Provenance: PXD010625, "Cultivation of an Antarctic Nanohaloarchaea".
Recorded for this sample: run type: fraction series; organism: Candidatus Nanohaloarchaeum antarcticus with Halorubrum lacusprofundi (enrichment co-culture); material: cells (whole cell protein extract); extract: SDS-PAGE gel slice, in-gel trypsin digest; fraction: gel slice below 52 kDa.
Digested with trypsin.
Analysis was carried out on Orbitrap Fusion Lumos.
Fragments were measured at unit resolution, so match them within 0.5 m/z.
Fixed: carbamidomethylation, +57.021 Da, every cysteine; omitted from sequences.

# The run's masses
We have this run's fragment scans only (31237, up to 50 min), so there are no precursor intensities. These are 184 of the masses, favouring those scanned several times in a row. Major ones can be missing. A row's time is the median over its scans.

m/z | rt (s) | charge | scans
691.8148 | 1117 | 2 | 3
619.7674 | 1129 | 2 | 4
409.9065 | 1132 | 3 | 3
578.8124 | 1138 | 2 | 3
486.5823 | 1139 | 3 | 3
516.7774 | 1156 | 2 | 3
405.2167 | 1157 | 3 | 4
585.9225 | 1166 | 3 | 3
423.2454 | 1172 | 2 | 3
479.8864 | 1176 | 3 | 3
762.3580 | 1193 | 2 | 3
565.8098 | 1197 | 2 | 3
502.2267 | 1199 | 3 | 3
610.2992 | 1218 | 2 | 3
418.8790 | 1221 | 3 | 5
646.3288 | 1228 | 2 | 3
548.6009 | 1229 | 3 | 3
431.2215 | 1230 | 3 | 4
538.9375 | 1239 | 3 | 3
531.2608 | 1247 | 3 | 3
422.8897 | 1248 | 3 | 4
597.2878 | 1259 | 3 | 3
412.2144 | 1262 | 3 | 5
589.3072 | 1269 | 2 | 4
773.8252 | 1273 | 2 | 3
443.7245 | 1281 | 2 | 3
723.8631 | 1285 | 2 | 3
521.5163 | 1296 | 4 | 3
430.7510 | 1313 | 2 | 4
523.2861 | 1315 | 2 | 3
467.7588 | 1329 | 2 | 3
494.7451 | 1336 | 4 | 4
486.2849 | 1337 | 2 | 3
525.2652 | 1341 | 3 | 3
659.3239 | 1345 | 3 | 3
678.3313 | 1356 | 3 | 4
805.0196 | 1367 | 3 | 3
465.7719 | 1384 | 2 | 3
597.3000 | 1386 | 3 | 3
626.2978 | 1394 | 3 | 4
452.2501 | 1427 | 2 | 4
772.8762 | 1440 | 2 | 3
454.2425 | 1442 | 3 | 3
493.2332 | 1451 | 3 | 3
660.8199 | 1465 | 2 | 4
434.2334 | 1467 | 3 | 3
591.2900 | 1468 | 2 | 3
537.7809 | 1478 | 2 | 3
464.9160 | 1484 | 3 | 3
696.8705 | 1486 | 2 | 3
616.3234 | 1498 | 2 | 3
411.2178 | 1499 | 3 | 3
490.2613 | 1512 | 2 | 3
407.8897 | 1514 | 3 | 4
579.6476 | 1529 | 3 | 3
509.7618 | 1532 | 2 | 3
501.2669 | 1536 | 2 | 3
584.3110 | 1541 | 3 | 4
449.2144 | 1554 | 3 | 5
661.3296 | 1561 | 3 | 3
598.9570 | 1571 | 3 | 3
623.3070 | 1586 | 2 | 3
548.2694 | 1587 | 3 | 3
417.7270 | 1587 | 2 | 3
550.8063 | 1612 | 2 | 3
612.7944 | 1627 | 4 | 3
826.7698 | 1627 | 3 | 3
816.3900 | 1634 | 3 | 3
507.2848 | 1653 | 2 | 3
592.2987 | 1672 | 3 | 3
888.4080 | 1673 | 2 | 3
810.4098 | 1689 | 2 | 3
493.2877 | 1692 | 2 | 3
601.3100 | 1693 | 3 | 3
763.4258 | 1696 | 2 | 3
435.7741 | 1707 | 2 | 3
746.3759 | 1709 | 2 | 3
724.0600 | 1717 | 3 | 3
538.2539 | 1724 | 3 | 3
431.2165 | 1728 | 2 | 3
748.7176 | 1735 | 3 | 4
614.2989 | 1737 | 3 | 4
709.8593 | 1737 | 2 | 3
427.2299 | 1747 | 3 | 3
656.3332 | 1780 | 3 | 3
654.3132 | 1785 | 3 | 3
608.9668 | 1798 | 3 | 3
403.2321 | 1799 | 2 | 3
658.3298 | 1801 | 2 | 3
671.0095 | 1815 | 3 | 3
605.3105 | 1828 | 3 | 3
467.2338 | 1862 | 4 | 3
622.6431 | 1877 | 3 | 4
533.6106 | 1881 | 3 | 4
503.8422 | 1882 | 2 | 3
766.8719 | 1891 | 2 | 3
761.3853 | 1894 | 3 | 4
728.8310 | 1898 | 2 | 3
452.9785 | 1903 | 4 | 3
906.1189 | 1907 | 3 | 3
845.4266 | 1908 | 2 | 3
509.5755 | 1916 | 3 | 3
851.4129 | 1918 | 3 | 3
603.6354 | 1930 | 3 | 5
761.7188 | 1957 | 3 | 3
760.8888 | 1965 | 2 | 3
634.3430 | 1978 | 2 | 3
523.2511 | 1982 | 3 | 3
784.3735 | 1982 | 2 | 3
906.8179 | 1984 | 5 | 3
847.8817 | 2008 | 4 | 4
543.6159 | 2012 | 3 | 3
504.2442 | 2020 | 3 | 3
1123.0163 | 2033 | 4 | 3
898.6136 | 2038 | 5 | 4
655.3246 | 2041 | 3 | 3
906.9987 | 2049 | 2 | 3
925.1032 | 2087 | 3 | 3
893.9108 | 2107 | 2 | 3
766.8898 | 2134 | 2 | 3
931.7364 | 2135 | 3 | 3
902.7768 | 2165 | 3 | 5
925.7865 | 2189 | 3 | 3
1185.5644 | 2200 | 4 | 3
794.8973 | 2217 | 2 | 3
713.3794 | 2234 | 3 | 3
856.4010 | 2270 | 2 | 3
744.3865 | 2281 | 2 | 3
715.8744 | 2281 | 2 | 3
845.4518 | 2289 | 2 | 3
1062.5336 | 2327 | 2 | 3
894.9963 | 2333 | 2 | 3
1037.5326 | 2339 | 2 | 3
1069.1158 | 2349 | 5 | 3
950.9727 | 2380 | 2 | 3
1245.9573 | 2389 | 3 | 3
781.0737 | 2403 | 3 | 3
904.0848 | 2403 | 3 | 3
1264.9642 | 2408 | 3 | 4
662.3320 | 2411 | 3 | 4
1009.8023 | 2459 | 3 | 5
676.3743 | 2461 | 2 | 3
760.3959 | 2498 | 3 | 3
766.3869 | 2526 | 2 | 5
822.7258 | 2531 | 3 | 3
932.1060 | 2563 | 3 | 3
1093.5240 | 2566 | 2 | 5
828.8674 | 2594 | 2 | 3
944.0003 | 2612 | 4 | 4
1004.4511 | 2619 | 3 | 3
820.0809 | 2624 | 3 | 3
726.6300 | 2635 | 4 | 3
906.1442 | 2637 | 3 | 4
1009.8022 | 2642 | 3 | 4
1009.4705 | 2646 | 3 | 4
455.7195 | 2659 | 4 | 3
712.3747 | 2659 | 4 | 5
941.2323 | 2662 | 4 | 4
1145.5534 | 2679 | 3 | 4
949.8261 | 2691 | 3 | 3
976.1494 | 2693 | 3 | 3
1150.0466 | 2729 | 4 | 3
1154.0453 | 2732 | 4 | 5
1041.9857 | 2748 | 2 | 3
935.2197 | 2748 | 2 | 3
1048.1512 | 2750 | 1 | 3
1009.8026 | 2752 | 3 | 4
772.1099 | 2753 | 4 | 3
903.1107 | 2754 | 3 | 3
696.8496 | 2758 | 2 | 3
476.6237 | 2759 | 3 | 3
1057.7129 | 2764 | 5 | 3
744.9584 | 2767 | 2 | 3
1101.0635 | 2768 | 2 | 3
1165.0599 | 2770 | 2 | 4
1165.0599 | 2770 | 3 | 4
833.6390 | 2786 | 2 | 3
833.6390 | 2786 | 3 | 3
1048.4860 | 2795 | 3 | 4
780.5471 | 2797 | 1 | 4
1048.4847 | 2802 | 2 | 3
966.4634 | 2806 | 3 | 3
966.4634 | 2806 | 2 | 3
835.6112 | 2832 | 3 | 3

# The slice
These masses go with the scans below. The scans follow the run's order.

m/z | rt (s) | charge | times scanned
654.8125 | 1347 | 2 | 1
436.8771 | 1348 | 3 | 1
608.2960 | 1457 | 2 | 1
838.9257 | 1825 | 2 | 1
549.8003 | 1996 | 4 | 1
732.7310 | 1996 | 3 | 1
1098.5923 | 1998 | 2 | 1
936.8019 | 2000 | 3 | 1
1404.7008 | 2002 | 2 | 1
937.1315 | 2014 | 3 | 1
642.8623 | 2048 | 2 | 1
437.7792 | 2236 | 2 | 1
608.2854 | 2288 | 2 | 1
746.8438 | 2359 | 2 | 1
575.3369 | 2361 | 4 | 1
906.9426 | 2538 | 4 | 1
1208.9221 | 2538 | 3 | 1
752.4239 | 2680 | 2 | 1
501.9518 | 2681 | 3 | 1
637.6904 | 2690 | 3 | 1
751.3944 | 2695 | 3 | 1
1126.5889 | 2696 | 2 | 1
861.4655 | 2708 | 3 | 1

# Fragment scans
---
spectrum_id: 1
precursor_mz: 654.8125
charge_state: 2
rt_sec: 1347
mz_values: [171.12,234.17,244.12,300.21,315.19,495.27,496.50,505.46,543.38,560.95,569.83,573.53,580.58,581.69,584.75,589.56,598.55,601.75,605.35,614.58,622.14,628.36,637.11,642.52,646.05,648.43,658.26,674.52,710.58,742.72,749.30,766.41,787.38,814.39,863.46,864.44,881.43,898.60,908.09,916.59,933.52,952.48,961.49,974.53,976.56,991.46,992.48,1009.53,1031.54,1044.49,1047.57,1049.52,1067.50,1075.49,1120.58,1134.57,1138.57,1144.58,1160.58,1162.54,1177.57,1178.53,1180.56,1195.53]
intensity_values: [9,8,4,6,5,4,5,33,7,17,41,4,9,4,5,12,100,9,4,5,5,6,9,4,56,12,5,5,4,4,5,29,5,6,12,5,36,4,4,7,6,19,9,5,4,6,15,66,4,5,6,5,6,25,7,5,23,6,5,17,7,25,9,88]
Peak identities:
| m/z | ion |
|---|---|
| 598.55 | y11 2+ |
| 1195.53 | y11 |
| 1009.53 | y9 |
| 646.05 | precursor-H2O 2+ |
| 569.83 | y10 2+ |
| 881.43 | y7 |
| 505.46 | y9 2+ |
| 766.41 | y6 |
| 1075.49 | b10 |
| 1178.53 | y11-NH3 |
| 1138.57 | y10 |
| 952.48 | y8 |
| 560.95 | y10-H2O 2+ |
| 1162.54 | b11 |
| 992.48 | y9-NH3 |
| 589.56 | y11-H2O 2+ |
| 863.46 | y7-H2O |
| 961.49 | b9 |
| 171.12 | b2 |
| 234.17 | y2 |
| 543.38 | b6 |
| 1177.57 | y11-H2O |
| 1120.58 | y10-H2O |
| 300.21 | b3 |
| 1047.57 | a10 |
| 814.39 | b8 |
| 933.52 | a9 |
| 991.46 | y9-H2O |
| 1144.58 | b11-H2O |
| 658.26 | b7 |
| 1134.57 | a11 |
| 749.30 | y6-NH3 |
| 495.27 | y4 |
Candidate: IGEGADDRFNSK (0.99)

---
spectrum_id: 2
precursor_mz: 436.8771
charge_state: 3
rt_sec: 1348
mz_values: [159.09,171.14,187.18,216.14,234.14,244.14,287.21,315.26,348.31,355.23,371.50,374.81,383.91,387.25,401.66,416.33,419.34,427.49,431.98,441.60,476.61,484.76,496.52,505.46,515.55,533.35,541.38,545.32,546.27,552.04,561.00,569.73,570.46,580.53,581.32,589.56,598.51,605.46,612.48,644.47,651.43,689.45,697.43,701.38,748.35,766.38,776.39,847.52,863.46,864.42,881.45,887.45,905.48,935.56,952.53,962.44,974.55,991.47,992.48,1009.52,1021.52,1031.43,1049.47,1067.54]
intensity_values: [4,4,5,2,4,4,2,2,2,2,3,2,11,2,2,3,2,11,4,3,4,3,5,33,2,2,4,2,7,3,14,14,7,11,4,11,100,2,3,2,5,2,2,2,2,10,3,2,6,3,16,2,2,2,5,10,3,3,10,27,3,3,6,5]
The same neutral mass as scan 1, at another charge and at about the same time. Recurring here: scan 1's y2, y6, y7, y8, y9, y9 2+, y10 2+ and y11 2+.
Peak identities:
| m/z | ion |
|---|---|
| 598.51 | y11 2+ |
| 505.46 | y9 2+ |
| 1009.52 | y9 |
| 881.45 | y7 |
| 561.00 | y10-H2O 2+ |
| 569.73 | y10 2+ |
| 383.91 | y6 2+ |
| 589.56 | y11-H2O 2+ |
| 766.38 | y6 |
| 992.48 | y9-NH3 |
| 863.46 | y7-H2O |
| 651.43 | y5 |
| 952.53 | y8 |
| 234.14 | y2 |
| 171.14 | b2 |
| 991.47 | y9-H2O |
| 216.14 | y2-H2O |
| 348.31 | y3 |
Candidate: IGEGADDRFNSK (0.99)

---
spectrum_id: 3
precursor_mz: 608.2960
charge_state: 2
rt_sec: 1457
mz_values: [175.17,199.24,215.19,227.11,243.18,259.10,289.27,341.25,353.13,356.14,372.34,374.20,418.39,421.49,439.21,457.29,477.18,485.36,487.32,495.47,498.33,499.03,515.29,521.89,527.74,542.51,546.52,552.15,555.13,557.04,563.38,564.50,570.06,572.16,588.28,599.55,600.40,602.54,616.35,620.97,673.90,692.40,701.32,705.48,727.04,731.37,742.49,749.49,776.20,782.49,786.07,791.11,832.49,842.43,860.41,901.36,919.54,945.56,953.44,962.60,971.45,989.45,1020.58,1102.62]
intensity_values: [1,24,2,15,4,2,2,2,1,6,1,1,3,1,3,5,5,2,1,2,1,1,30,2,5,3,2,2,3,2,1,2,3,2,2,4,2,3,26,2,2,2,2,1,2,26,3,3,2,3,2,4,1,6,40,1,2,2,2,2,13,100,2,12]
Peak identities:
| m/z | ion |
|---|---|
| 989.45 | y8 |
| 860.41 | y7 |
| 515.29 | y4 |
| 731.37 | y6 |
| 616.35 | y5 |
| 199.24 | a2 |
| 227.11 | b2 |
| 971.45 | y8-H2O |
| 1102.62 | y9 |
| 356.14 | b3 |
| 842.43 | y7-H2O |
| 457.29 | a4 |
| 418.39 | y3 |
| 289.27 | y2 |
| 485.36 | b4 |
| 175.17 | y1 |
Candidate: LLEEDTPENR (0.99)

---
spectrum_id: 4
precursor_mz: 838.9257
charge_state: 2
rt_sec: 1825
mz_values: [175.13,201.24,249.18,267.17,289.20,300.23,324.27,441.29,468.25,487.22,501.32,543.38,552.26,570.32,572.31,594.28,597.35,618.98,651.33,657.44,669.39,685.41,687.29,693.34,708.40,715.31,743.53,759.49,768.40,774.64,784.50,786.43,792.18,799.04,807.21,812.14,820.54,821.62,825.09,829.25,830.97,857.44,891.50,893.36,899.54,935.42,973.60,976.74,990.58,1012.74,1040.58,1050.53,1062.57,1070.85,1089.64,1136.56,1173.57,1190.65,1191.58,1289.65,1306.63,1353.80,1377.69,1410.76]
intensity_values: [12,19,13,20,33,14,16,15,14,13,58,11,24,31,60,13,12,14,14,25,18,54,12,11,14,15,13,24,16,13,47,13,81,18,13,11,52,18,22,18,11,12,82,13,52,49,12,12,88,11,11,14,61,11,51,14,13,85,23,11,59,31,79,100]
Peak identities:
| m/z | ion |
|---|---|
| 1410.76 | y14 |
| 990.58 | y10 |
| 1190.65 | y12 |
| 891.50 | y9 |
| 820.54 | y8 |
| 1089.64 | y11 |
| 289.20 | y3 |
| 570.32 | y6 |
| 1353.80 | y13 |
| 657.44 | y7 |
| 1191.58 | y12 M+1 |
| 267.17 | b2 |
| 669.39 | b6-H2O |
| 821.62 | y8 M+1 |
| 768.40 | b7-H2O |
| 324.27 | b3 |
| 249.18 | b2-H2O |
| 786.43 | b7 |
| 774.64 | y15 2+ |
| 487.22 | b4 |
| 857.44 | b8 |
| 687.29 | b6 |
| 175.13 | y1 |
| 973.60 | y10-NH3 |
| 1289.65 | a12 |
Candidate: EHGYTVVAYSPLAGGR (0.99)

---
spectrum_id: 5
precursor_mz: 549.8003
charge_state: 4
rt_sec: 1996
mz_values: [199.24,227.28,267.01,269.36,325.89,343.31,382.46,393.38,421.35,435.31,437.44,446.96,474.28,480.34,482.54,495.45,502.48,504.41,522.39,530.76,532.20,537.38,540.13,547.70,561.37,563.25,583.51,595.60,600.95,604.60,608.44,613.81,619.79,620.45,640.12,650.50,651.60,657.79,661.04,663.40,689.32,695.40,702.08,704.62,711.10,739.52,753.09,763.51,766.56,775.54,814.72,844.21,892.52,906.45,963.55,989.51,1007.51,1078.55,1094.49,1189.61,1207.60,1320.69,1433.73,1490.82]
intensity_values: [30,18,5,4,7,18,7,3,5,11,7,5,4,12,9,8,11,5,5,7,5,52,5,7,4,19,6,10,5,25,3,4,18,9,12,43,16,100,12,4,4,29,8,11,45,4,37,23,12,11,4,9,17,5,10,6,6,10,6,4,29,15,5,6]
Peak identities:
| m/z | ion |
|---|---|
| 657.79 | y19 3+ |
| 537.38 | y5 |
| 711.10 | y14 2+ |
| 650.50 | y6 |
| 199.24 | a2 |
| 695.40 | y20 3+ |
| 763.51 | y7 |
| 563.25 | y16 3+ |
| 619.79 | y18 3+ |
| 343.31 | y3 |
| 227.28 | b2 |
| 892.52 | y8 |
| 651.60 | y6 M+1 |
| 766.56 | y15-H2O 2+ |
| 480.34 | y4 |
| 775.54 | y15 2+ |
| 963.55 | y9 |
| 482.54 | y9 2+ or a5 |
| 844.21 | y16 2+ |
| 702.08 | y14-H2O 2+ |
| 325.89 | y6 2+ |
| 437.44 | b8 2+ |
| 382.46 | y7 2+ |
| 446.96 | y8 2+ |
| 1433.73 | b14 |
| 561.37 | y11 2+ |
| 269.36 | y5 2+ |
| 608.44 | b12-H2O 2+ |
Candidate: LLLGLHEPDSGTAELLGHPAR (0.99)

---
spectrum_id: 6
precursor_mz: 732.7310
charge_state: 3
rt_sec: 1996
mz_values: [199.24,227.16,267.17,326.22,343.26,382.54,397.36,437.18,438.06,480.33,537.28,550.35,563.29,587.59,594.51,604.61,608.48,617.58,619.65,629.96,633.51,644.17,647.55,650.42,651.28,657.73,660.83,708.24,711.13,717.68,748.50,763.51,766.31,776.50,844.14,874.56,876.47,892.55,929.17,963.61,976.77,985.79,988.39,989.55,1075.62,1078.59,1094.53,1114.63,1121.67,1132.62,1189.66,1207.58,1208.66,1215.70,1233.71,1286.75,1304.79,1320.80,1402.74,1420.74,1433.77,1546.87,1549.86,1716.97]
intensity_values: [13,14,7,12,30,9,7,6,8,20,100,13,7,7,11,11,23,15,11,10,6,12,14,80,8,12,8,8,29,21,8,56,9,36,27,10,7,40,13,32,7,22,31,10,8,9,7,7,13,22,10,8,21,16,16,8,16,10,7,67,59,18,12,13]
The same neutral mass as scan 5, at another charge and at about the same time. The peaks in common include scan 5's y7, y7 2+, y8, y9, y14 2+, y16 2+, y16 3+ and y19 3+.
Peak identities:
| m/z | ion |
|---|---|
| 537.28 | y5 |
| 650.42 | y6 |
| 1420.74 | y14 |
| 1433.77 | b14 |
| 763.51 | y7 |
| 892.55 | y8 |
| 776.50 | b7 |
| 963.61 | y9 |
| 343.26 | y3 |
| 711.13 | y14 2+ |
| 844.14 | y16 2+ |
| 608.48 | b12-H2O 2+ |
| 1132.62 | b11 |
| 985.79 | y19 2+ |
| 1208.66 | y12 |
| 717.68 | b14 2+ |
| 480.33 | y4 |
| 1546.87 | b15 |
| 1233.71 | b12 |
| 1304.79 | b13 |
| 1215.70 | b12-H2O |
| 617.58 | b12 2+ |
| 227.16 | b2 |
| 647.55 | b6 |
| 199.24 | a2 |
| 929.17 | y18 2+ |
| 1121.67 | y11 |
| 1716.97 | b17 |
| 657.73 | y19 3+ |
| 644.17 | b13-H2O 2+ |
| 1549.86 | y15 |
| 874.56 | y8-H2O |
| 382.54 | y7 2+ |
| 1286.75 | b13-H2O |
| 1075.62 | b10 |
| 748.50 | a7 |
| 651.28 | y6 M+1 |
| 397.36 | b4 |
| 563.29 | y16 3+ |
| 1402.74 | y14-H2O |
| 976.77 | y19-H2O 2+ |
| 1114.63 | b11-H2O |
| 633.51 | y6-NH3 |
| 437.18 | b8 2+ |
Candidate: LLLGLHEPDSGTAELLGHPAR (0.99)

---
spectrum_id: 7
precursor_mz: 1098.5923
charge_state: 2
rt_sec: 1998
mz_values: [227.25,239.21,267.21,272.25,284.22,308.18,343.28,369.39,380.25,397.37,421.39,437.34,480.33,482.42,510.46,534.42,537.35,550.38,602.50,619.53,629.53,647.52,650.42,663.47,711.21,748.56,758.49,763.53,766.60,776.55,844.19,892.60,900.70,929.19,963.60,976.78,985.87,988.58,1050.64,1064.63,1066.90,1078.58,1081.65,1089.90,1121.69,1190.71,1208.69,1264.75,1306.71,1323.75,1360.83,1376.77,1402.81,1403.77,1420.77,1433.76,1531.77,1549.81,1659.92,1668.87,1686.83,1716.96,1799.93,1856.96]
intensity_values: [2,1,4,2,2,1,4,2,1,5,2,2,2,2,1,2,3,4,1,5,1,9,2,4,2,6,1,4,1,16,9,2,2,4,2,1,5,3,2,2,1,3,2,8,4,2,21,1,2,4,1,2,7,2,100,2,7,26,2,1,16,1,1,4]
Same neutral mass as scan 6, at another charge and at about the same time. Recurring here: that scan's y8, y9, y11, y12, y14, y15, y16 2+ and y18 2+.
Peak identities:
| m/z | ion |
|---|---|
| 1420.77 | y14 |
| 1549.81 | y15 |
| 1208.69 | y12 |
| 1686.83 | y16 |
| 776.55 | b7 |
| 647.52 | b6 |
| 844.19 | y16 2+ |
| 1089.90 | precursor-H2O 2+ |
| 1402.81 | y14-H2O |
| 1531.77 | y15-H2O |
| 748.56 | a7 |
| 619.53 | a6 |
| 397.37 | b4 |
| 1121.69 | y11 |
| 763.53 | y7 |
| 1323.75 | y13 |
| 1856.96 | y18 |
| 343.28 | y3 |
| 929.19 | y18 2+ |
| 537.35 | y5 |
| 988.58 | b9 |
| 482.42 | a5 |
| 1190.71 | y12-H2O |
| 900.70 | y17 2+ |
| 963.60 | y9 |
| 1433.76 | b14 |
| 892.60 | y8 |
| 650.42 | y6 |
| 1659.92 | b16 |
| 480.33 | y4 |
| 227.25 | b2 |
| 1668.87 | y16-H2O |
| 510.46 | b5 |
| 758.49 | b7-H2O |
| 1716.96 | b17 |
Candidate: LLLGLHEPDSGTAELLGHPAR (0.99)

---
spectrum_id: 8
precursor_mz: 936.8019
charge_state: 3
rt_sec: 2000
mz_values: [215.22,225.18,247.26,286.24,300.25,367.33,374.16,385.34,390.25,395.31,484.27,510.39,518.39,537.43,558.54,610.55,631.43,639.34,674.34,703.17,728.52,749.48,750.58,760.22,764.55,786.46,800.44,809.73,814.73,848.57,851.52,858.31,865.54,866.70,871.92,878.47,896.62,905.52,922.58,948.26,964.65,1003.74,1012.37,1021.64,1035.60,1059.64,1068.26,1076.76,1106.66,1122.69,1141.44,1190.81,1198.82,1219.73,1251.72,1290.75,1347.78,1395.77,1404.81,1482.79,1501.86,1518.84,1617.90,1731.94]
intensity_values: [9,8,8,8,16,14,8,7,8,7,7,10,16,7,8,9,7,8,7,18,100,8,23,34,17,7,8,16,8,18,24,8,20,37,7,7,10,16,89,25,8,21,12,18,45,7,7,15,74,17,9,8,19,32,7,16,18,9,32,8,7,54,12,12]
Peak identities:
| m/z | ion |
|---|---|
| 728.52 | y8 |
| 922.58 | y10 |
| 1106.66 | y12 |
| 1518.84 | y17 |
| 1035.60 | y11 |
| 866.70 | y19 2+ |
| 760.22 | y17 2+ or b14 2+ |
| 1219.73 | y13 |
| 1404.81 | y16 |
| 948.26 | y20 2+ |
| 865.54 | y9 |
| 1198.82 | y24 2+ |
| 848.57 | y9-NH3 |
| 1347.78 | y15 |
| 703.17 | y16 2+ |
| 300.25 | b3 |
| 1290.75 | y14 |
| 518.39 | y6 |
| 809.73 | y18 2+ |
| 905.52 | y10-NH3 |
| 1076.76 | y22 2+ |
| 1012.37 | y21 2+ |
| 1617.90 | y18 |
| 1731.94 | y19 |
| 510.39 | b5-H2O |
| 215.22 | a2 |
| 610.55 | y13 2+ |
| 1141.44 | y23 2+ |
| 225.18 | b2-H2O |
| 390.25 | y4 |
| 286.24 | y3-NH3 |
| 639.34 | b6-H2O |
| 800.44 | y18-H2O 2+ |
| 631.43 | y7 |
| 395.31 | b4-H2O |
| 1059.64 | b9-H2O |
| 878.47 | b17-H2O 2+ |
| 674.34 | y15 2+ |
| 786.46 | b7 |
| 385.34 | a4 |
| 1501.86 | y17-NH3 |
Candidate: ELGIDEEQYNVNGGAIAIGHPLGASGAR (0.99)

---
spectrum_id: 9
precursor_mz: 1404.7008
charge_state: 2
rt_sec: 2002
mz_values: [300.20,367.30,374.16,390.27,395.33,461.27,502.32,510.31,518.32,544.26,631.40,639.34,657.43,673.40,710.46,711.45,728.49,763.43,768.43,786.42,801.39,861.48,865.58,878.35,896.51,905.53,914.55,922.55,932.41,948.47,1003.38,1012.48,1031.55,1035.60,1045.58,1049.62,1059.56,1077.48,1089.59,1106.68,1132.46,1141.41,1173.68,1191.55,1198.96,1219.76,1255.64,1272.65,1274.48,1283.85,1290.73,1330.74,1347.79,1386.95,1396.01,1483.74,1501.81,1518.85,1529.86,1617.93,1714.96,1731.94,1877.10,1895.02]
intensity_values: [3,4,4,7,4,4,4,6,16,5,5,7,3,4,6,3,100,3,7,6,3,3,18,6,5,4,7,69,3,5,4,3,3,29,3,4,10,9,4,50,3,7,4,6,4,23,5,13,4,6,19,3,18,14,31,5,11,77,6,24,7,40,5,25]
The same neutral mass as scan 8, in a different charge state and at about the same time. Shared peaks include that scan's y10, y11, y12, y13, y15, y17, y18 and y19.
Peak identities:
| m/z | ion |
|---|---|
| 728.49 | y8 |
| 1518.85 | y17 |
| 922.55 | y10 |
| 1106.68 | y12 |
| 1731.94 | y19 |
| 1396.01 | precursor-H2O 2+ |
| 1035.60 | y11 |
| 1895.02 | y20 |
| 1617.93 | y18 |
| 1219.76 | y13 |
| 1290.73 | y14 or b11 |
| 865.58 | y9 |
| 1347.79 | y15 |
| 518.32 | y6 |
| 1386.95 | y16-H2O |
| 1272.65 | b11-H2O |
| 1501.81 | y17-NH3 |
| 1059.56 | b9-H2O |
| 1077.48 | b9 |
| 390.27 | y4 |
| 768.43 | b7-H2O |
| 639.34 | b6-H2O |
| 1714.96 | y19-NH3 |
| 914.55 | b8 |
| 510.31 | b5-H2O |
| 1283.85 | y26 2+ |
| 710.46 | y8-H2O |
| 786.42 | b7 |
| 1191.55 | b10 |
| 896.51 | b8-H2O |
| 631.40 | y7 |
| 1877.10 | y20-H2O |
| 905.53 | y10-NH3 |
| 461.27 | y5 |
| 1173.68 | b10-H2O |
| 395.33 | b4-H2O |
| 1049.62 | a9 |
| 300.20 | b3 |
| 1330.74 | y15-NH3 |
| 657.43 | b6 |
Candidate: ELGIDEEQYNVNGGAIAIGHPLGASGAR (0.99)

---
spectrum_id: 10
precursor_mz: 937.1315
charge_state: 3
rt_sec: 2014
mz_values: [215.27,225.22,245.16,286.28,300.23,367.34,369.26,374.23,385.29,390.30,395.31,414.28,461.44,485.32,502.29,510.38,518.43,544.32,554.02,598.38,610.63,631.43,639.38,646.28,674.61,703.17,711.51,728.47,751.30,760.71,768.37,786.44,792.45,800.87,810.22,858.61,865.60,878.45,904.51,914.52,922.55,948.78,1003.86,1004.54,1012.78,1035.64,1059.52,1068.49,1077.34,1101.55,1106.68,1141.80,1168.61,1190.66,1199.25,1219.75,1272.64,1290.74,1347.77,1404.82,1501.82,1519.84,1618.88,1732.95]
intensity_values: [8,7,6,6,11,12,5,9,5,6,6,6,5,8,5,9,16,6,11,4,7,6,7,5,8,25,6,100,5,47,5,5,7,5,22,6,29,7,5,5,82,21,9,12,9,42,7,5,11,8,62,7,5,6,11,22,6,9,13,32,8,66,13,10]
Compared with scan 9, the neutral mass is about 0.99 Da heavier. The peaks in common include that scan's y7, y8, y9, y10, y11, y12, y13 and y15.
Peak identities:
| m/z | ion |
|---|---|
| 728.47 | y8 |
| 922.55 | y10 |
| 1519.84 | y17 |
| 1106.68 | y12 |
| 760.71 | y17 2+ or b14 2+ |
| 1035.64 | y11 |
| 1404.82 | y16 |
| 865.60 | y9 |
| 703.17 | y16 2+ |
| 810.22 | y18 2+ |
| 1219.75 | y13 |
| 948.78 | y20 2+ |
| 518.43 | y6 |
| 1347.77 | y15 |
| 1618.88 | y18 |
| 1199.25 | y24 2+ |
| 300.23 | b3 |
| 554.02 | y12 2+ |
| 1077.34 | y22 2+ |
| 1732.95 | y19 |
| 1290.74 | b11 or y14 |
| 1003.86 | y21-H2O 2+ |
| 1012.78 | y21 2+ |
| 510.38 | b5-H2O |
| 674.61 | y15 2+ |
| 1501.82 | y17-H2O |
| 215.27 | a2 |
| 1059.52 | b9-H2O |
| 610.63 | y13 2+ |
| 1141.80 | y23 2+ |
| 225.22 | b2-H2O |
| 639.38 | b6-H2O |
| 395.31 | b4-H2O |
| 286.28 | y3-NH3 |
| 711.51 | y8-NH3 |
| 631.43 | y7 |
| 390.30 | y4 |
| 1272.64 | b11-H2O |
| 461.44 | y5 |
| 768.37 | b7-H2O |
| 904.51 | y10-H2O |
| 385.29 | a4 |
| 914.52 | b8 |
| 786.44 | b7 |
Candidate: ELGIDEEQYNVN[Deamidated]GGAIAIGHPLGASGAR (0.98)

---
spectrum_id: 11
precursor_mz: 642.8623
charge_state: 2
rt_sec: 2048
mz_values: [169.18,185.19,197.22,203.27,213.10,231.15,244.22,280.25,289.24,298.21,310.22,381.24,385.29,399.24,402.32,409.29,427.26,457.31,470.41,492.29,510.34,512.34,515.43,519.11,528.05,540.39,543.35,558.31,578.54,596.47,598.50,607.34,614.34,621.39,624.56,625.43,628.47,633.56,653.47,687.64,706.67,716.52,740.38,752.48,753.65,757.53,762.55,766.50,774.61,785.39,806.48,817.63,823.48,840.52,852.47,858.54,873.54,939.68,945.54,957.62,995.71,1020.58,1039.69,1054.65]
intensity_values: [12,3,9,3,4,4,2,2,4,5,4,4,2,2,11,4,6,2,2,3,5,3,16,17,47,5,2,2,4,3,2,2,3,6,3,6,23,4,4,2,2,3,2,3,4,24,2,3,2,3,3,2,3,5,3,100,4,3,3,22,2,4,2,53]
Peak identities:
| m/z | ion |
|---|---|
| 858.54 | y7 |
| 1054.65 | y9 |
| 528.05 | y9 2+ |
| 757.53 | y6 |
| 628.47 | y5 |
| 957.62 | y8 |
| 519.11 | y9-H2O 2+ |
| 515.43 | y4 |
| 402.32 | y3 |
| 427.26 | b4 |
| 510.34 | b5-H2O |
| 840.52 | y7-H2O |
| 409.29 | b4-H2O |
| 289.24 | y2 |
| 231.15 | b2 |
| 213.10 | b2-H2O |
| 310.22 | b3-H2O |
| 939.68 | y8-H2O |
| 752.48 | b7-H2O |
| 399.24 | a4 |
| 385.29 | y3-NH3 |
Candidate: ETPVTELIINR (0.99)

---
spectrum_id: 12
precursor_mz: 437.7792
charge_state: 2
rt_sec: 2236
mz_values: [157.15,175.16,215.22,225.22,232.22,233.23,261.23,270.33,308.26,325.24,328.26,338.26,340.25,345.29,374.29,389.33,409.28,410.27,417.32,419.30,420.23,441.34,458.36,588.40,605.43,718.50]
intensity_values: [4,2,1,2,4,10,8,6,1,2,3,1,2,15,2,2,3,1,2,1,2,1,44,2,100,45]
Peak identities:
| m/z | ion |
|---|---|
| 605.43 | y5 |
| 718.50 | y6 |
| 458.36 | y4 |
| 345.29 | y3 |
| 270.33 | b3 |
| 232.22 | y2 |
| 328.26 | y3-NH3 |
| 409.28 | y7 2+ |
| 588.40 | y5-NH3 |
| 417.32 | b4 |
| 175.16 | y1 |
Candidate: GVIFLLGR (0.50) or GVLFLLGR (0.50)

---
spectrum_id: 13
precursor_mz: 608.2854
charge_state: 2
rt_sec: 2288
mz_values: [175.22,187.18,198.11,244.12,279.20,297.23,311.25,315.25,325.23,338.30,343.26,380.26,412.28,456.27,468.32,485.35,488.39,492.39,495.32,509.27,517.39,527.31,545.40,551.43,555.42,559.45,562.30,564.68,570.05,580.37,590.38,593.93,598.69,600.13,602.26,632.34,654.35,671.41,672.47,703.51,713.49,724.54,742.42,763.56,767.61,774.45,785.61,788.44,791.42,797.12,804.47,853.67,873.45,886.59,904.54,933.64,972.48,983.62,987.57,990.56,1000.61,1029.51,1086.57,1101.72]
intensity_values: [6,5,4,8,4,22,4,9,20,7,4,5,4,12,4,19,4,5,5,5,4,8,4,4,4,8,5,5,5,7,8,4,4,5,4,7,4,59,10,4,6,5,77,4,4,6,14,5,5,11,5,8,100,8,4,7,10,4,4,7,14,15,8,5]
Peak identities:
| m/z | ion |
|---|---|
| 873.45 | y6 |
| 742.42 | y5 |
| 671.41 | y4 |
| 325.23 | b4-H2O |
| 485.35 | y3 |
| 1029.51 | y8 |
| 456.27 | b5-H2O |
| 672.47 | y4 M+1 |
| 972.48 | y7 |
| 315.25 | a4 |
| 1086.57 | y9 |
| 527.31 | b6-H2O |
| 244.12 | b3 |
| 338.30 | y2 |
| 175.22 | y1 |
| 187.18 | b2 |
| 343.26 | b4 |
| 545.40 | b6 |
| 468.32 | y3-NH3 |
| 654.35 | y4-NH3 |
Candidate: EGGVMAWFYR (0.99)

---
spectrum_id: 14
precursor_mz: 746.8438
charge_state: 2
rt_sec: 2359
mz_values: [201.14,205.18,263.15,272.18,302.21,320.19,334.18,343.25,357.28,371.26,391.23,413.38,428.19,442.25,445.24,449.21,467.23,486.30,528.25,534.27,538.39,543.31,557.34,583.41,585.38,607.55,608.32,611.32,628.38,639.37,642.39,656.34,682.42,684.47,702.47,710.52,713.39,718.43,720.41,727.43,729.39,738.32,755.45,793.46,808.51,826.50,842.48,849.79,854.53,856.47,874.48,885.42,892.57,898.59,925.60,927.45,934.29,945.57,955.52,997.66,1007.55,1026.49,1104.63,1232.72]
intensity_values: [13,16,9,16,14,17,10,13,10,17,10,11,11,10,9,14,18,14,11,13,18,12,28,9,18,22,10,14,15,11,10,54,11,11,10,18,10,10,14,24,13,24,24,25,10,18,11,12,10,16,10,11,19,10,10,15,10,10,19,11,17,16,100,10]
Peak identities:
| m/z | ion |
|---|---|
| 656.34 | b7 |
| 557.34 | a6 |
| 755.45 | b8 |
| 738.32 | y7 |
| 955.52 | b10 |
| 467.23 | y4 |
| 826.50 | b9 |
| 538.39 | y5 |
| 585.38 | b6 |
| 320.19 | y3 |
| 1026.49 | b11 |
| 205.18 | y2 |
| 628.38 | a7 |
| 449.21 | y4-H2O |
| 343.25 | b4 |
| 808.51 | b9-H2O |
Candidate: VAGDIEAVAEAFDGE (0.99)

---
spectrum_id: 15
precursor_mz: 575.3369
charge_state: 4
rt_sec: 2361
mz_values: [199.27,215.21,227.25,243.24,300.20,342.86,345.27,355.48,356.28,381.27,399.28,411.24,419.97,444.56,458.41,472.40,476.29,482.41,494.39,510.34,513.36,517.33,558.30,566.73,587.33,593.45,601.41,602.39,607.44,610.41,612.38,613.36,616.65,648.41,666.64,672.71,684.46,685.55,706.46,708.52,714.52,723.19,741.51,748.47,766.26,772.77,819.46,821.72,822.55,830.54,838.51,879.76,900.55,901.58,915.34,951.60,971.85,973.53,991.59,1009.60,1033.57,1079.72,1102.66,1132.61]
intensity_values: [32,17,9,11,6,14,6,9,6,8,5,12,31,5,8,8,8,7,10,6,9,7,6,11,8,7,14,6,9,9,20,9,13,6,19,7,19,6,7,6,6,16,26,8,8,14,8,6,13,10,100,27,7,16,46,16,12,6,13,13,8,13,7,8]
Peak identities:
| m/z | ion |
|---|---|
| 838.51 | y8 |
| 915.34 | y17 2+ |
| 199.27 | a2 |
| 419.97 | y8 2+ |
| 879.76 | y16 2+ |
| 741.51 | y7 |
| 684.46 | y6 |
| 666.64 | y12 2+ |
| 215.21 | y2-NH3 |
| 951.60 | y9 |
| 723.19 | y13 2+ |
| 772.77 | y14 2+ |
| 342.86 | y6 2+ |
| 1079.72 | y10 |
| 971.85 | y18 2+ |
| 227.25 | b2 |
| 1033.57 | b19 2+ |
| 458.41 | y4 |
| 587.33 | y5 |
| 356.28 | b3 |
| 345.27 | y3 |
| 685.55 | y6 M+1 |
Candidate: LIELADVVLHDKLPGPEILGR isolated at M+1 (0.99)

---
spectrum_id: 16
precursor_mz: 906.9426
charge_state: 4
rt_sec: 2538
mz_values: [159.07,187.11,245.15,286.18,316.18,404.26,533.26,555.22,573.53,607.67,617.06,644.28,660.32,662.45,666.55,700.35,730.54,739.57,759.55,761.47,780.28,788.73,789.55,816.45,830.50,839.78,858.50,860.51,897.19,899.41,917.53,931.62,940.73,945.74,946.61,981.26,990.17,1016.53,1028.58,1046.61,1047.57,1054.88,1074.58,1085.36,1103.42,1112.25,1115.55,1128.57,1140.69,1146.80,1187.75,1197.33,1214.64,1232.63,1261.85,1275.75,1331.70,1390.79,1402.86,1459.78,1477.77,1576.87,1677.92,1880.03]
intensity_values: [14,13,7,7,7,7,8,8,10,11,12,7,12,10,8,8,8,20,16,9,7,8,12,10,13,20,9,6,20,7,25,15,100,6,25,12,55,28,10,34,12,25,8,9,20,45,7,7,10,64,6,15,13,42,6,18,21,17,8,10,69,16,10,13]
Peak identities:
| m/z | ion |
|---|---|
| 940.73 | y18 2+ |
| 1477.77 | y14 |
| 1146.80 | y11 |
| 990.17 | y19 2+ |
| 1112.25 | y21 2+ |
| 1232.63 | b12 |
| 1016.53 | b10 |
| 1054.88 | y20 2+ |
| 946.61 | y9 |
| 917.53 | b9 |
| 1331.70 | b13 |
| 739.57 | y14 2+ |
| 839.78 | y16 2+ |
| 897.19 | y17 2+ |
| 1275.75 | y12 |
| 1390.79 | y13 |
| 1576.87 | y15 |
| 759.55 | b15 2+ |
| 931.62 | y18-H2O 2+ |
| 1197.33 | y23 2+ |
| 159.07 | a2 |
| 1214.64 | b12-H2O |
| 187.11 | b2 |
| 1880.03 | y18 |
| 1047.57 | y10 |
| 981.26 | y19-H2O 2+ |
| 660.32 | b7 |
| 617.06 | b12 2+ |
| 1459.78 | y14-H2O |
| 1677.92 | y16 |
| 662.45 | y6 |
| 761.47 | y7 |
| 1074.58 | b21 2+ |
| 666.55 | b13 2+ |
| 533.26 | y5 |
| 1402.86 | b14 |
| 404.26 | y4 |
| 899.41 | b9-H2O |
| 1128.57 | y11-H2O |
| 286.18 | y3-NH3 |
| 644.28 | y6-H2O |
| 1261.85 | y24 2+ |
Candidate: SVGETVSKEVSEVADEVSDTVSDEVTGKVEETVGK (0.99)

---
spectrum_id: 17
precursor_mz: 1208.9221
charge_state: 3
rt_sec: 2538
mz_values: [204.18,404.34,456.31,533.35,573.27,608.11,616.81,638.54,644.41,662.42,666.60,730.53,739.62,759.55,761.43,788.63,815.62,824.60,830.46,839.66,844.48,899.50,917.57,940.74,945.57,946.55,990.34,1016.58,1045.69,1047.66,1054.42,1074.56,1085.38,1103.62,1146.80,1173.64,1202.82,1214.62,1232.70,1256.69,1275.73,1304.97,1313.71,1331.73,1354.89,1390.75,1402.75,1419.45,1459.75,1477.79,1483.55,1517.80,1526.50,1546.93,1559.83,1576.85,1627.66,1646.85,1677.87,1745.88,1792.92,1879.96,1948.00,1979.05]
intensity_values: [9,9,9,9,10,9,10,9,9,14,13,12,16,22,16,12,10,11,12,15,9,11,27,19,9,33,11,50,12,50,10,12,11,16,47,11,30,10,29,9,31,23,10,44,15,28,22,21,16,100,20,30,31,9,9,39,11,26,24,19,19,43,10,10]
Same neutral mass as scan 16, at another charge and at about the same time. The peaks in common include scan 16's y14 2+, y15, y16, y16 2+, y18, y18 2+, y19 2+ and y20 2+.
Peak identities:
| m/z | ion |
|---|---|
| 1477.79 | y14 |
| 1016.58 | b10 |
| 1047.66 | y10 |
| 1146.80 | y11 |
| 1331.73 | b13 |
| 1879.96 | y18 |
| 1576.85 | y15 |
| 946.55 | y9 |
| 1526.50 | y29 2+ |
| 1275.73 | y12 |
| 1517.80 | b15 |
| 1202.82 | precursor-H2O 3+ |
| 1232.70 | b12 |
| 1390.75 | y13 |
| 917.57 | b9 |
| 1646.85 | b16 |
| 1677.87 | y16 |
| 1402.75 | b14 |
| 759.55 | b15 2+ |
| 1419.45 | y27 2+ |
| 1483.55 | y28 2+ |
| 940.74 | y18 2+ |
| 1745.88 | b17 |
| 1792.92 | y17 |
| 761.43 | y7 |
| 1103.62 | b11 |
| 1459.75 | y14-H2O |
| 739.62 | y14 2+ |
| 1354.89 | y26 2+ |
| 839.66 | y16 2+ |
| 662.42 | y6 |
| 666.60 | b13 2+ |
| 1074.56 | b21 2+ |
| 990.34 | y19 2+ |
| 899.50 | b9-H2O |
| 616.81 | b12 2+ |
| 1214.62 | b12-H2O |
| 1054.42 | y20 2+ |
| 1979.05 | y19 |
| 573.27 | b6 |
| 1313.71 | b13-H2O |
| 1948.00 | b19 |
| 204.18 | y2 |
| 644.41 | y6-H2O |
| 1559.83 | y15-NH3 |
| 404.34 | y4 |
| 456.31 | b5-H2O |
| 638.54 | y12 2+ |
| 1546.93 | b30 2+ |
| 533.35 | y5 |
Candidate: SVGETVSKEVSEVADEVSDTVSDEVTGKVEETVGK (0.99)

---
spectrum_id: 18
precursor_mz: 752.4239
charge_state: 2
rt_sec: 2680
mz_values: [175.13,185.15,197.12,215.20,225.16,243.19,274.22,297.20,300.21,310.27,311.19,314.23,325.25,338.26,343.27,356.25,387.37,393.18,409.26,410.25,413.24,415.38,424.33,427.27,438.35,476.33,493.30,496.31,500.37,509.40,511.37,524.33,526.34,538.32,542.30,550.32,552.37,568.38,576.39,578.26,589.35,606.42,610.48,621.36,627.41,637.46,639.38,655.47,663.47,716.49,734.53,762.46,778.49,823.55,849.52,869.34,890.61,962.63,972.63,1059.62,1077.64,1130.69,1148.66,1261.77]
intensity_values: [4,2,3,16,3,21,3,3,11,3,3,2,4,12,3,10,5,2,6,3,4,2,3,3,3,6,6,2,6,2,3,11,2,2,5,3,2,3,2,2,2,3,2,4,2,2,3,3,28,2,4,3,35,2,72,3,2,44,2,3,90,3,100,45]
Peak identities:
| m/z | ion |
|---|---|
| 1148.66 | y10 |
| 1077.64 | y9 |
| 849.52 | y7 |
| 1261.77 | y11 |
| 962.63 | y8 |
| 778.49 | y6 |
| 663.47 | y5 |
| 243.19 | b2 |
| 215.20 | a2 |
| 338.26 | b3-H2O |
| 524.33 | b5-H2O |
| 356.25 | b3 |
| 500.37 | y4 |
| 409.26 | b4-H2O |
| 542.30 | b5 |
| 387.37 | y3 |
| 175.13 | y1 |
| 1130.69 | y10-H2O |
| 1059.62 | y9-H2O |
| 274.22 | y2 |
| 427.27 | b4 |
| 225.16 | b2-H2O |
| 655.47 | b6 |
| 637.46 | b6-H2O |
| 627.41 | a6 |
| 823.55 | b8-H2O |
Candidate: ELLADLADYLIVR (0.99)

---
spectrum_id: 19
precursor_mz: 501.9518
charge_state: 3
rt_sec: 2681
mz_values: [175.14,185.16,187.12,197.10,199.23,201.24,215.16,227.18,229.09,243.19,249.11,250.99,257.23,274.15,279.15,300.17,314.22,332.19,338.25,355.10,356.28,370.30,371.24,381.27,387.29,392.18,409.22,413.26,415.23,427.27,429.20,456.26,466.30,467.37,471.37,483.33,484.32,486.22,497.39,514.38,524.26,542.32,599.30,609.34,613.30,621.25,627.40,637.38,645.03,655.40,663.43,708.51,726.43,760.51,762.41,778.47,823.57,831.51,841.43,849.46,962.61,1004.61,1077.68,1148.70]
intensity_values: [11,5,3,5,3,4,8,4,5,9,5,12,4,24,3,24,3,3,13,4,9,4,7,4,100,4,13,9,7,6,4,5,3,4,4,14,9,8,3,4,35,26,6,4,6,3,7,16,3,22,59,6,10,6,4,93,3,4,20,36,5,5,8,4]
Same neutral mass as scan 18, at another charge and at about the same time. Shared peaks include that scan's y2, y3, y5, y6, y7, y8, y9 and y10.
Peak identities:
| m/z | ion |
|---|---|
| 387.29 | y3 |
| 778.47 | y6 |
| 663.43 | y5 |
| 849.46 | y7 |
| 524.26 | b5-H2O |
| 542.32 | b5 |
| 274.15 | y2 |
| 655.40 | b6 |
| 841.43 | b8 |
| 637.38 | b6-H2O |
| 483.33 | y4-NH3 |
| 409.22 | b4-H2O |
| 338.25 | b3-H2O |
| 250.99 | y4 2+ |
| 175.14 | y1 |
| 726.43 | b7 |
| 356.28 | b3 |
| 243.19 | b2 |
| 1077.68 | y9 |
| 215.16 | a2 |
| 427.27 | b4 |
| 1004.61 | b9 |
| 962.61 | y8 |
| 257.23 | y2-NH3 |
| 370.30 | y3-NH3 |
| 831.51 | y7-H2O |
| 1148.70 | y10 |
| 332.19 | y5 2+ |
Candidate: ELLADLADYLIVR (0.99)

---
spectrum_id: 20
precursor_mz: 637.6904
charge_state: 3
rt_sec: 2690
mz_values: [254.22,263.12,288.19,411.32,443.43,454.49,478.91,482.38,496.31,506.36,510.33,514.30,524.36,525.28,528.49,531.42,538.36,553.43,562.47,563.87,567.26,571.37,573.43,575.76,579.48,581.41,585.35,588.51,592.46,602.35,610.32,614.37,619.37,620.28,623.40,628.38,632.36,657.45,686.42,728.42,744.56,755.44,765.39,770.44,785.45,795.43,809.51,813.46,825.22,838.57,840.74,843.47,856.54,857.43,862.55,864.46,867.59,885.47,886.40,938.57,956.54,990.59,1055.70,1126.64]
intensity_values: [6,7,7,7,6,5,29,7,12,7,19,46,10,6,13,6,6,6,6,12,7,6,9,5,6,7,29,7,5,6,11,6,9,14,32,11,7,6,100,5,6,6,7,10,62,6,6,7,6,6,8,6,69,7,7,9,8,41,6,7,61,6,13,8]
Peak identities:
| m/z | ion |
|---|---|
| 686.42 | y6 |
| 856.54 | y8 |
| 785.45 | y7 |
| 956.54 | b9 |
| 514.30 | y4 |
| 885.47 | b8 |
| 623.40 | b6 |
| 585.35 | y5 |
| 478.91 | b9 2+ |
| 510.33 | b5 |
| 1055.70 | b10 |
| 528.49 | b10 2+ |
| 563.87 | b11 2+ |
| 496.31 | y4-H2O |
| 770.44 | b7 |
| 1126.64 | b11 |
| 411.32 | a4 |
| 857.43 | y8 M+1 |
| 288.19 | y2 |
| 886.40 | b8 M+1 |
| 571.37 | y11 2+ |
| 838.57 | y8-H2O |
Candidate: PIVEAIFDAVAVTAPEIR (0.99)

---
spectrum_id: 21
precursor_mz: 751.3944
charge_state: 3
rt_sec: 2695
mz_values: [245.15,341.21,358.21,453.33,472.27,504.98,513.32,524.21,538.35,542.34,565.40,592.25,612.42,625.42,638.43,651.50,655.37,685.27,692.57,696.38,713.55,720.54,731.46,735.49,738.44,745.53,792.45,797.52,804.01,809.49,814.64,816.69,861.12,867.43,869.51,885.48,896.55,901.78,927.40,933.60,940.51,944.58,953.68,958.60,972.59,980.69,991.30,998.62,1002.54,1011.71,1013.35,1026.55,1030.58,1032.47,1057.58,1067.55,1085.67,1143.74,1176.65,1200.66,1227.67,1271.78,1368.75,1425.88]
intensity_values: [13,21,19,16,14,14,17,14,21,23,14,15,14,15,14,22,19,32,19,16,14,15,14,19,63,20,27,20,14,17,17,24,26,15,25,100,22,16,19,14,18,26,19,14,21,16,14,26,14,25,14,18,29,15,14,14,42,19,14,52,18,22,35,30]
Peak identities:
| m/z | ion |
|---|---|
| 885.48 | y7 |
| 738.44 | y6 |
| 1200.66 | y10 |
| 1085.67 | y9 |
| 1368.75 | y12 |
| 685.27 | y12 2+ |
| 1425.88 | y13 |
| 792.45 | b16-H2O 2+ |
| 998.62 | y8 |
| 542.34 | b5 |
| 651.50 | y5 |
| 1271.78 | y11 |
| 538.35 | y4 |
| 745.53 | precursor-H2O 3+ |
| 358.21 | b3 |
| 655.37 | b6 |
| 809.49 | b8-H2O |
| 453.33 | b4-H2O |
| 713.55 | y13 2+ |
| 245.15 | b2 |
Candidate: EDLIALTAGPADSLFSLDYLK (0.99)

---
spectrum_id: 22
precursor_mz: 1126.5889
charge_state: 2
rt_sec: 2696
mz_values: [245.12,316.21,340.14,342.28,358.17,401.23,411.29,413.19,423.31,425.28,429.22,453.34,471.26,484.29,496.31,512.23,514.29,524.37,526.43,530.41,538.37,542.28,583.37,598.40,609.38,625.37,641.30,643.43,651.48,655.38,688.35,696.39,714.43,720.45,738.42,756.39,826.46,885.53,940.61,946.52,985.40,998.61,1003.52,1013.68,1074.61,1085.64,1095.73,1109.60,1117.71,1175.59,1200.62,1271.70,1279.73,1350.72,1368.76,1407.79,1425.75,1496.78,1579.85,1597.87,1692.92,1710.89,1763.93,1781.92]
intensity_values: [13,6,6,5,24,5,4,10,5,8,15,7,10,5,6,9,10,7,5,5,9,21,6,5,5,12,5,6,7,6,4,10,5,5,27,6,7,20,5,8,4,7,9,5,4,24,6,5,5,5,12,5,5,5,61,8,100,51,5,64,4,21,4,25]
Same neutral mass as scan 21, at another charge and at about the same time. Shared peaks include scan 21's y5, y7, y8, y9, y10, y11, y12 and y13.
Peak identities:
| m/z | ion |
|---|---|
| 1425.75 | y13 |
| 1597.87 | y15 |
| 1368.76 | y12 |
| 1496.78 | y14 |
| 738.42 | y6 or b7-H2O |
| 1781.92 | y17 |
| 1085.64 | y9 |
| 358.17 | b3 |
| 1710.89 | y16 |
| 542.28 | b5 |
| 885.53 | y7 |
| 245.12 | b2 |
| 1200.62 | y10 |
| 514.29 | a5 |
| 471.26 | b4 |
| 538.37 | y4 |
| 1407.79 | y13-H2O |
| 453.34 | b4-H2O |
| 998.61 | y8 |
| 651.48 | y5 |
| 524.37 | b5-H2O |
| 655.38 | b6 |
| 756.39 | b7 |
| 340.14 | b3-H2O |
| 1117.71 | precursor-H2O 2+ |
| 1579.85 | y15-H2O |
| 1350.72 | y12-H2O |
| 1271.70 | y11 |
| 720.45 | y6-H2O |
| 423.31 | y3 |
| 1692.92 | y16-H2O |
| 1763.93 | y17-H2O |
Candidate: EDLIALTAGPADSLFSLDYLK (0.99)

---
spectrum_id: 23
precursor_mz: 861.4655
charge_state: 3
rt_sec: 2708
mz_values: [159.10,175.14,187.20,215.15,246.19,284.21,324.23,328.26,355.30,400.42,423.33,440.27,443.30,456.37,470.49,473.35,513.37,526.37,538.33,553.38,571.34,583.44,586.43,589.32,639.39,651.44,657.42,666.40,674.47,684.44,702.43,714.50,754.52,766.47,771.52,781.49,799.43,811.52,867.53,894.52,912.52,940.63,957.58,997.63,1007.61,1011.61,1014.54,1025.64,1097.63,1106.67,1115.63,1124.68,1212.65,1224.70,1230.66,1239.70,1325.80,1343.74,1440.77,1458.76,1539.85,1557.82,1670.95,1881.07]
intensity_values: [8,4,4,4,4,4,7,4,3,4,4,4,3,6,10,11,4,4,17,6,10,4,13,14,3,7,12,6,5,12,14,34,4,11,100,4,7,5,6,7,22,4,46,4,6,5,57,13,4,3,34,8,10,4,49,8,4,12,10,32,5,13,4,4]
Peak identities:
| m/z | ion |
|---|---|
| 771.52 | y8 |
| 1014.54 | y10 |
| 1230.66 | y12 |
| 957.58 | y9 |
| 714.50 | y7 |
| 1115.63 | y11 |
| 1458.76 | y14 |
| 912.52 | b9 |
| 589.32 | b6 |
| 702.43 | b7 |
| 1557.82 | y15 |
| 586.43 | y5 |
| 1025.64 | b10 |
| 684.44 | b7-H2O |
| 1343.74 | y13 |
| 657.42 | y6 |
| 473.35 | y4 |
| 1212.65 | y12-H2O |
| 1440.77 | y14-H2O |
| 571.34 | b6-H2O |
| 470.49 | y9-H2O 2+ |
| 159.10 | Imm-W |
| 1239.70 | b12 |
| 1124.68 | b11 |
| 894.52 | b9-H2O |
| 799.43 | b8 |
| 1007.61 | b10-H2O |
| 674.47 | a7 |
| 1539.85 | y15-H2O |
| 1325.80 | y13-H2O |
| 246.19 | y2 |
| 940.63 | y9-NH3 |
| 754.52 | y8-NH3 |
| 1881.07 | y18 |
| 513.37 | b10 2+ |
| 781.49 | b8-H2O |
| 1097.63 | y11-H2O |
| 187.20 | a2 |
| 215.15 | b2 |
| 1670.95 | y16 |
| 175.14 | y1 |
| 284.21 | b3-H2O |
| 1106.67 | b11-H2O |
| 639.39 | y6-H2O |
| 355.30 | b4-H2O |
Candidate: ITSATDLPLLVDIDTGWGGALNIAR (0.99)

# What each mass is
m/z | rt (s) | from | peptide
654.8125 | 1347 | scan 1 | IGEGADDRFNSK
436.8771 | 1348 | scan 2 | IGEGADDRFNSK
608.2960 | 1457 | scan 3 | LLEEDTPENR
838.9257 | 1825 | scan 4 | EHGYTVVAYSPLAGGR
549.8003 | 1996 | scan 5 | LLLGLHEPDSGTAELLGHPAR
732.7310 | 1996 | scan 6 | LLLGLHEPDSGTAELLGHPAR
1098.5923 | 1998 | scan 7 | LLLGLHEPDSGTAELLGHPAR
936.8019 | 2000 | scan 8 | ELGIDEEQYNVNGGAIAIGHPLGASGAR
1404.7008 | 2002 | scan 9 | ELGIDEEQYNVNGGAIAIGHPLGASGAR
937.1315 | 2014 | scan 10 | ELGIDEEQYNVN[Deamidated]GGAIAIGHPLGASGAR
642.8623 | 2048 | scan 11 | ETPVTELIINR
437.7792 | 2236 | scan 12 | GVIFLLGR (I or L uncertain)
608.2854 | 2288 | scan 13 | EGGVMAWFYR
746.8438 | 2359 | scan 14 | VAGDIEAVAEAFDGE
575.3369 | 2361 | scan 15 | LIELADVVLHDKLPGPEILGR isolated at M+1
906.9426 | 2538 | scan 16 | SVGETVSKEVSEVADEVSDTVSDEVTGKVEETVGK
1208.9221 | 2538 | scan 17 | SVGETVSKEVSEVADEVSDTVSDEVTGKVEETVGK
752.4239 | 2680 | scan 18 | ELLADLADYLIVR
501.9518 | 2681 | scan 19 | ELLADLADYLIVR
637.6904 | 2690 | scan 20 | PIVEAIFDAVAVTAPEIR
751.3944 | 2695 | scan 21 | EDLIALTAGPADSLFSLDYLK
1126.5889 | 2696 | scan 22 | EDLIALTAGPADSLFSLDYLK
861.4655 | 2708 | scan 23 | ITSATDLPLLVDIDTGWGGALNIAR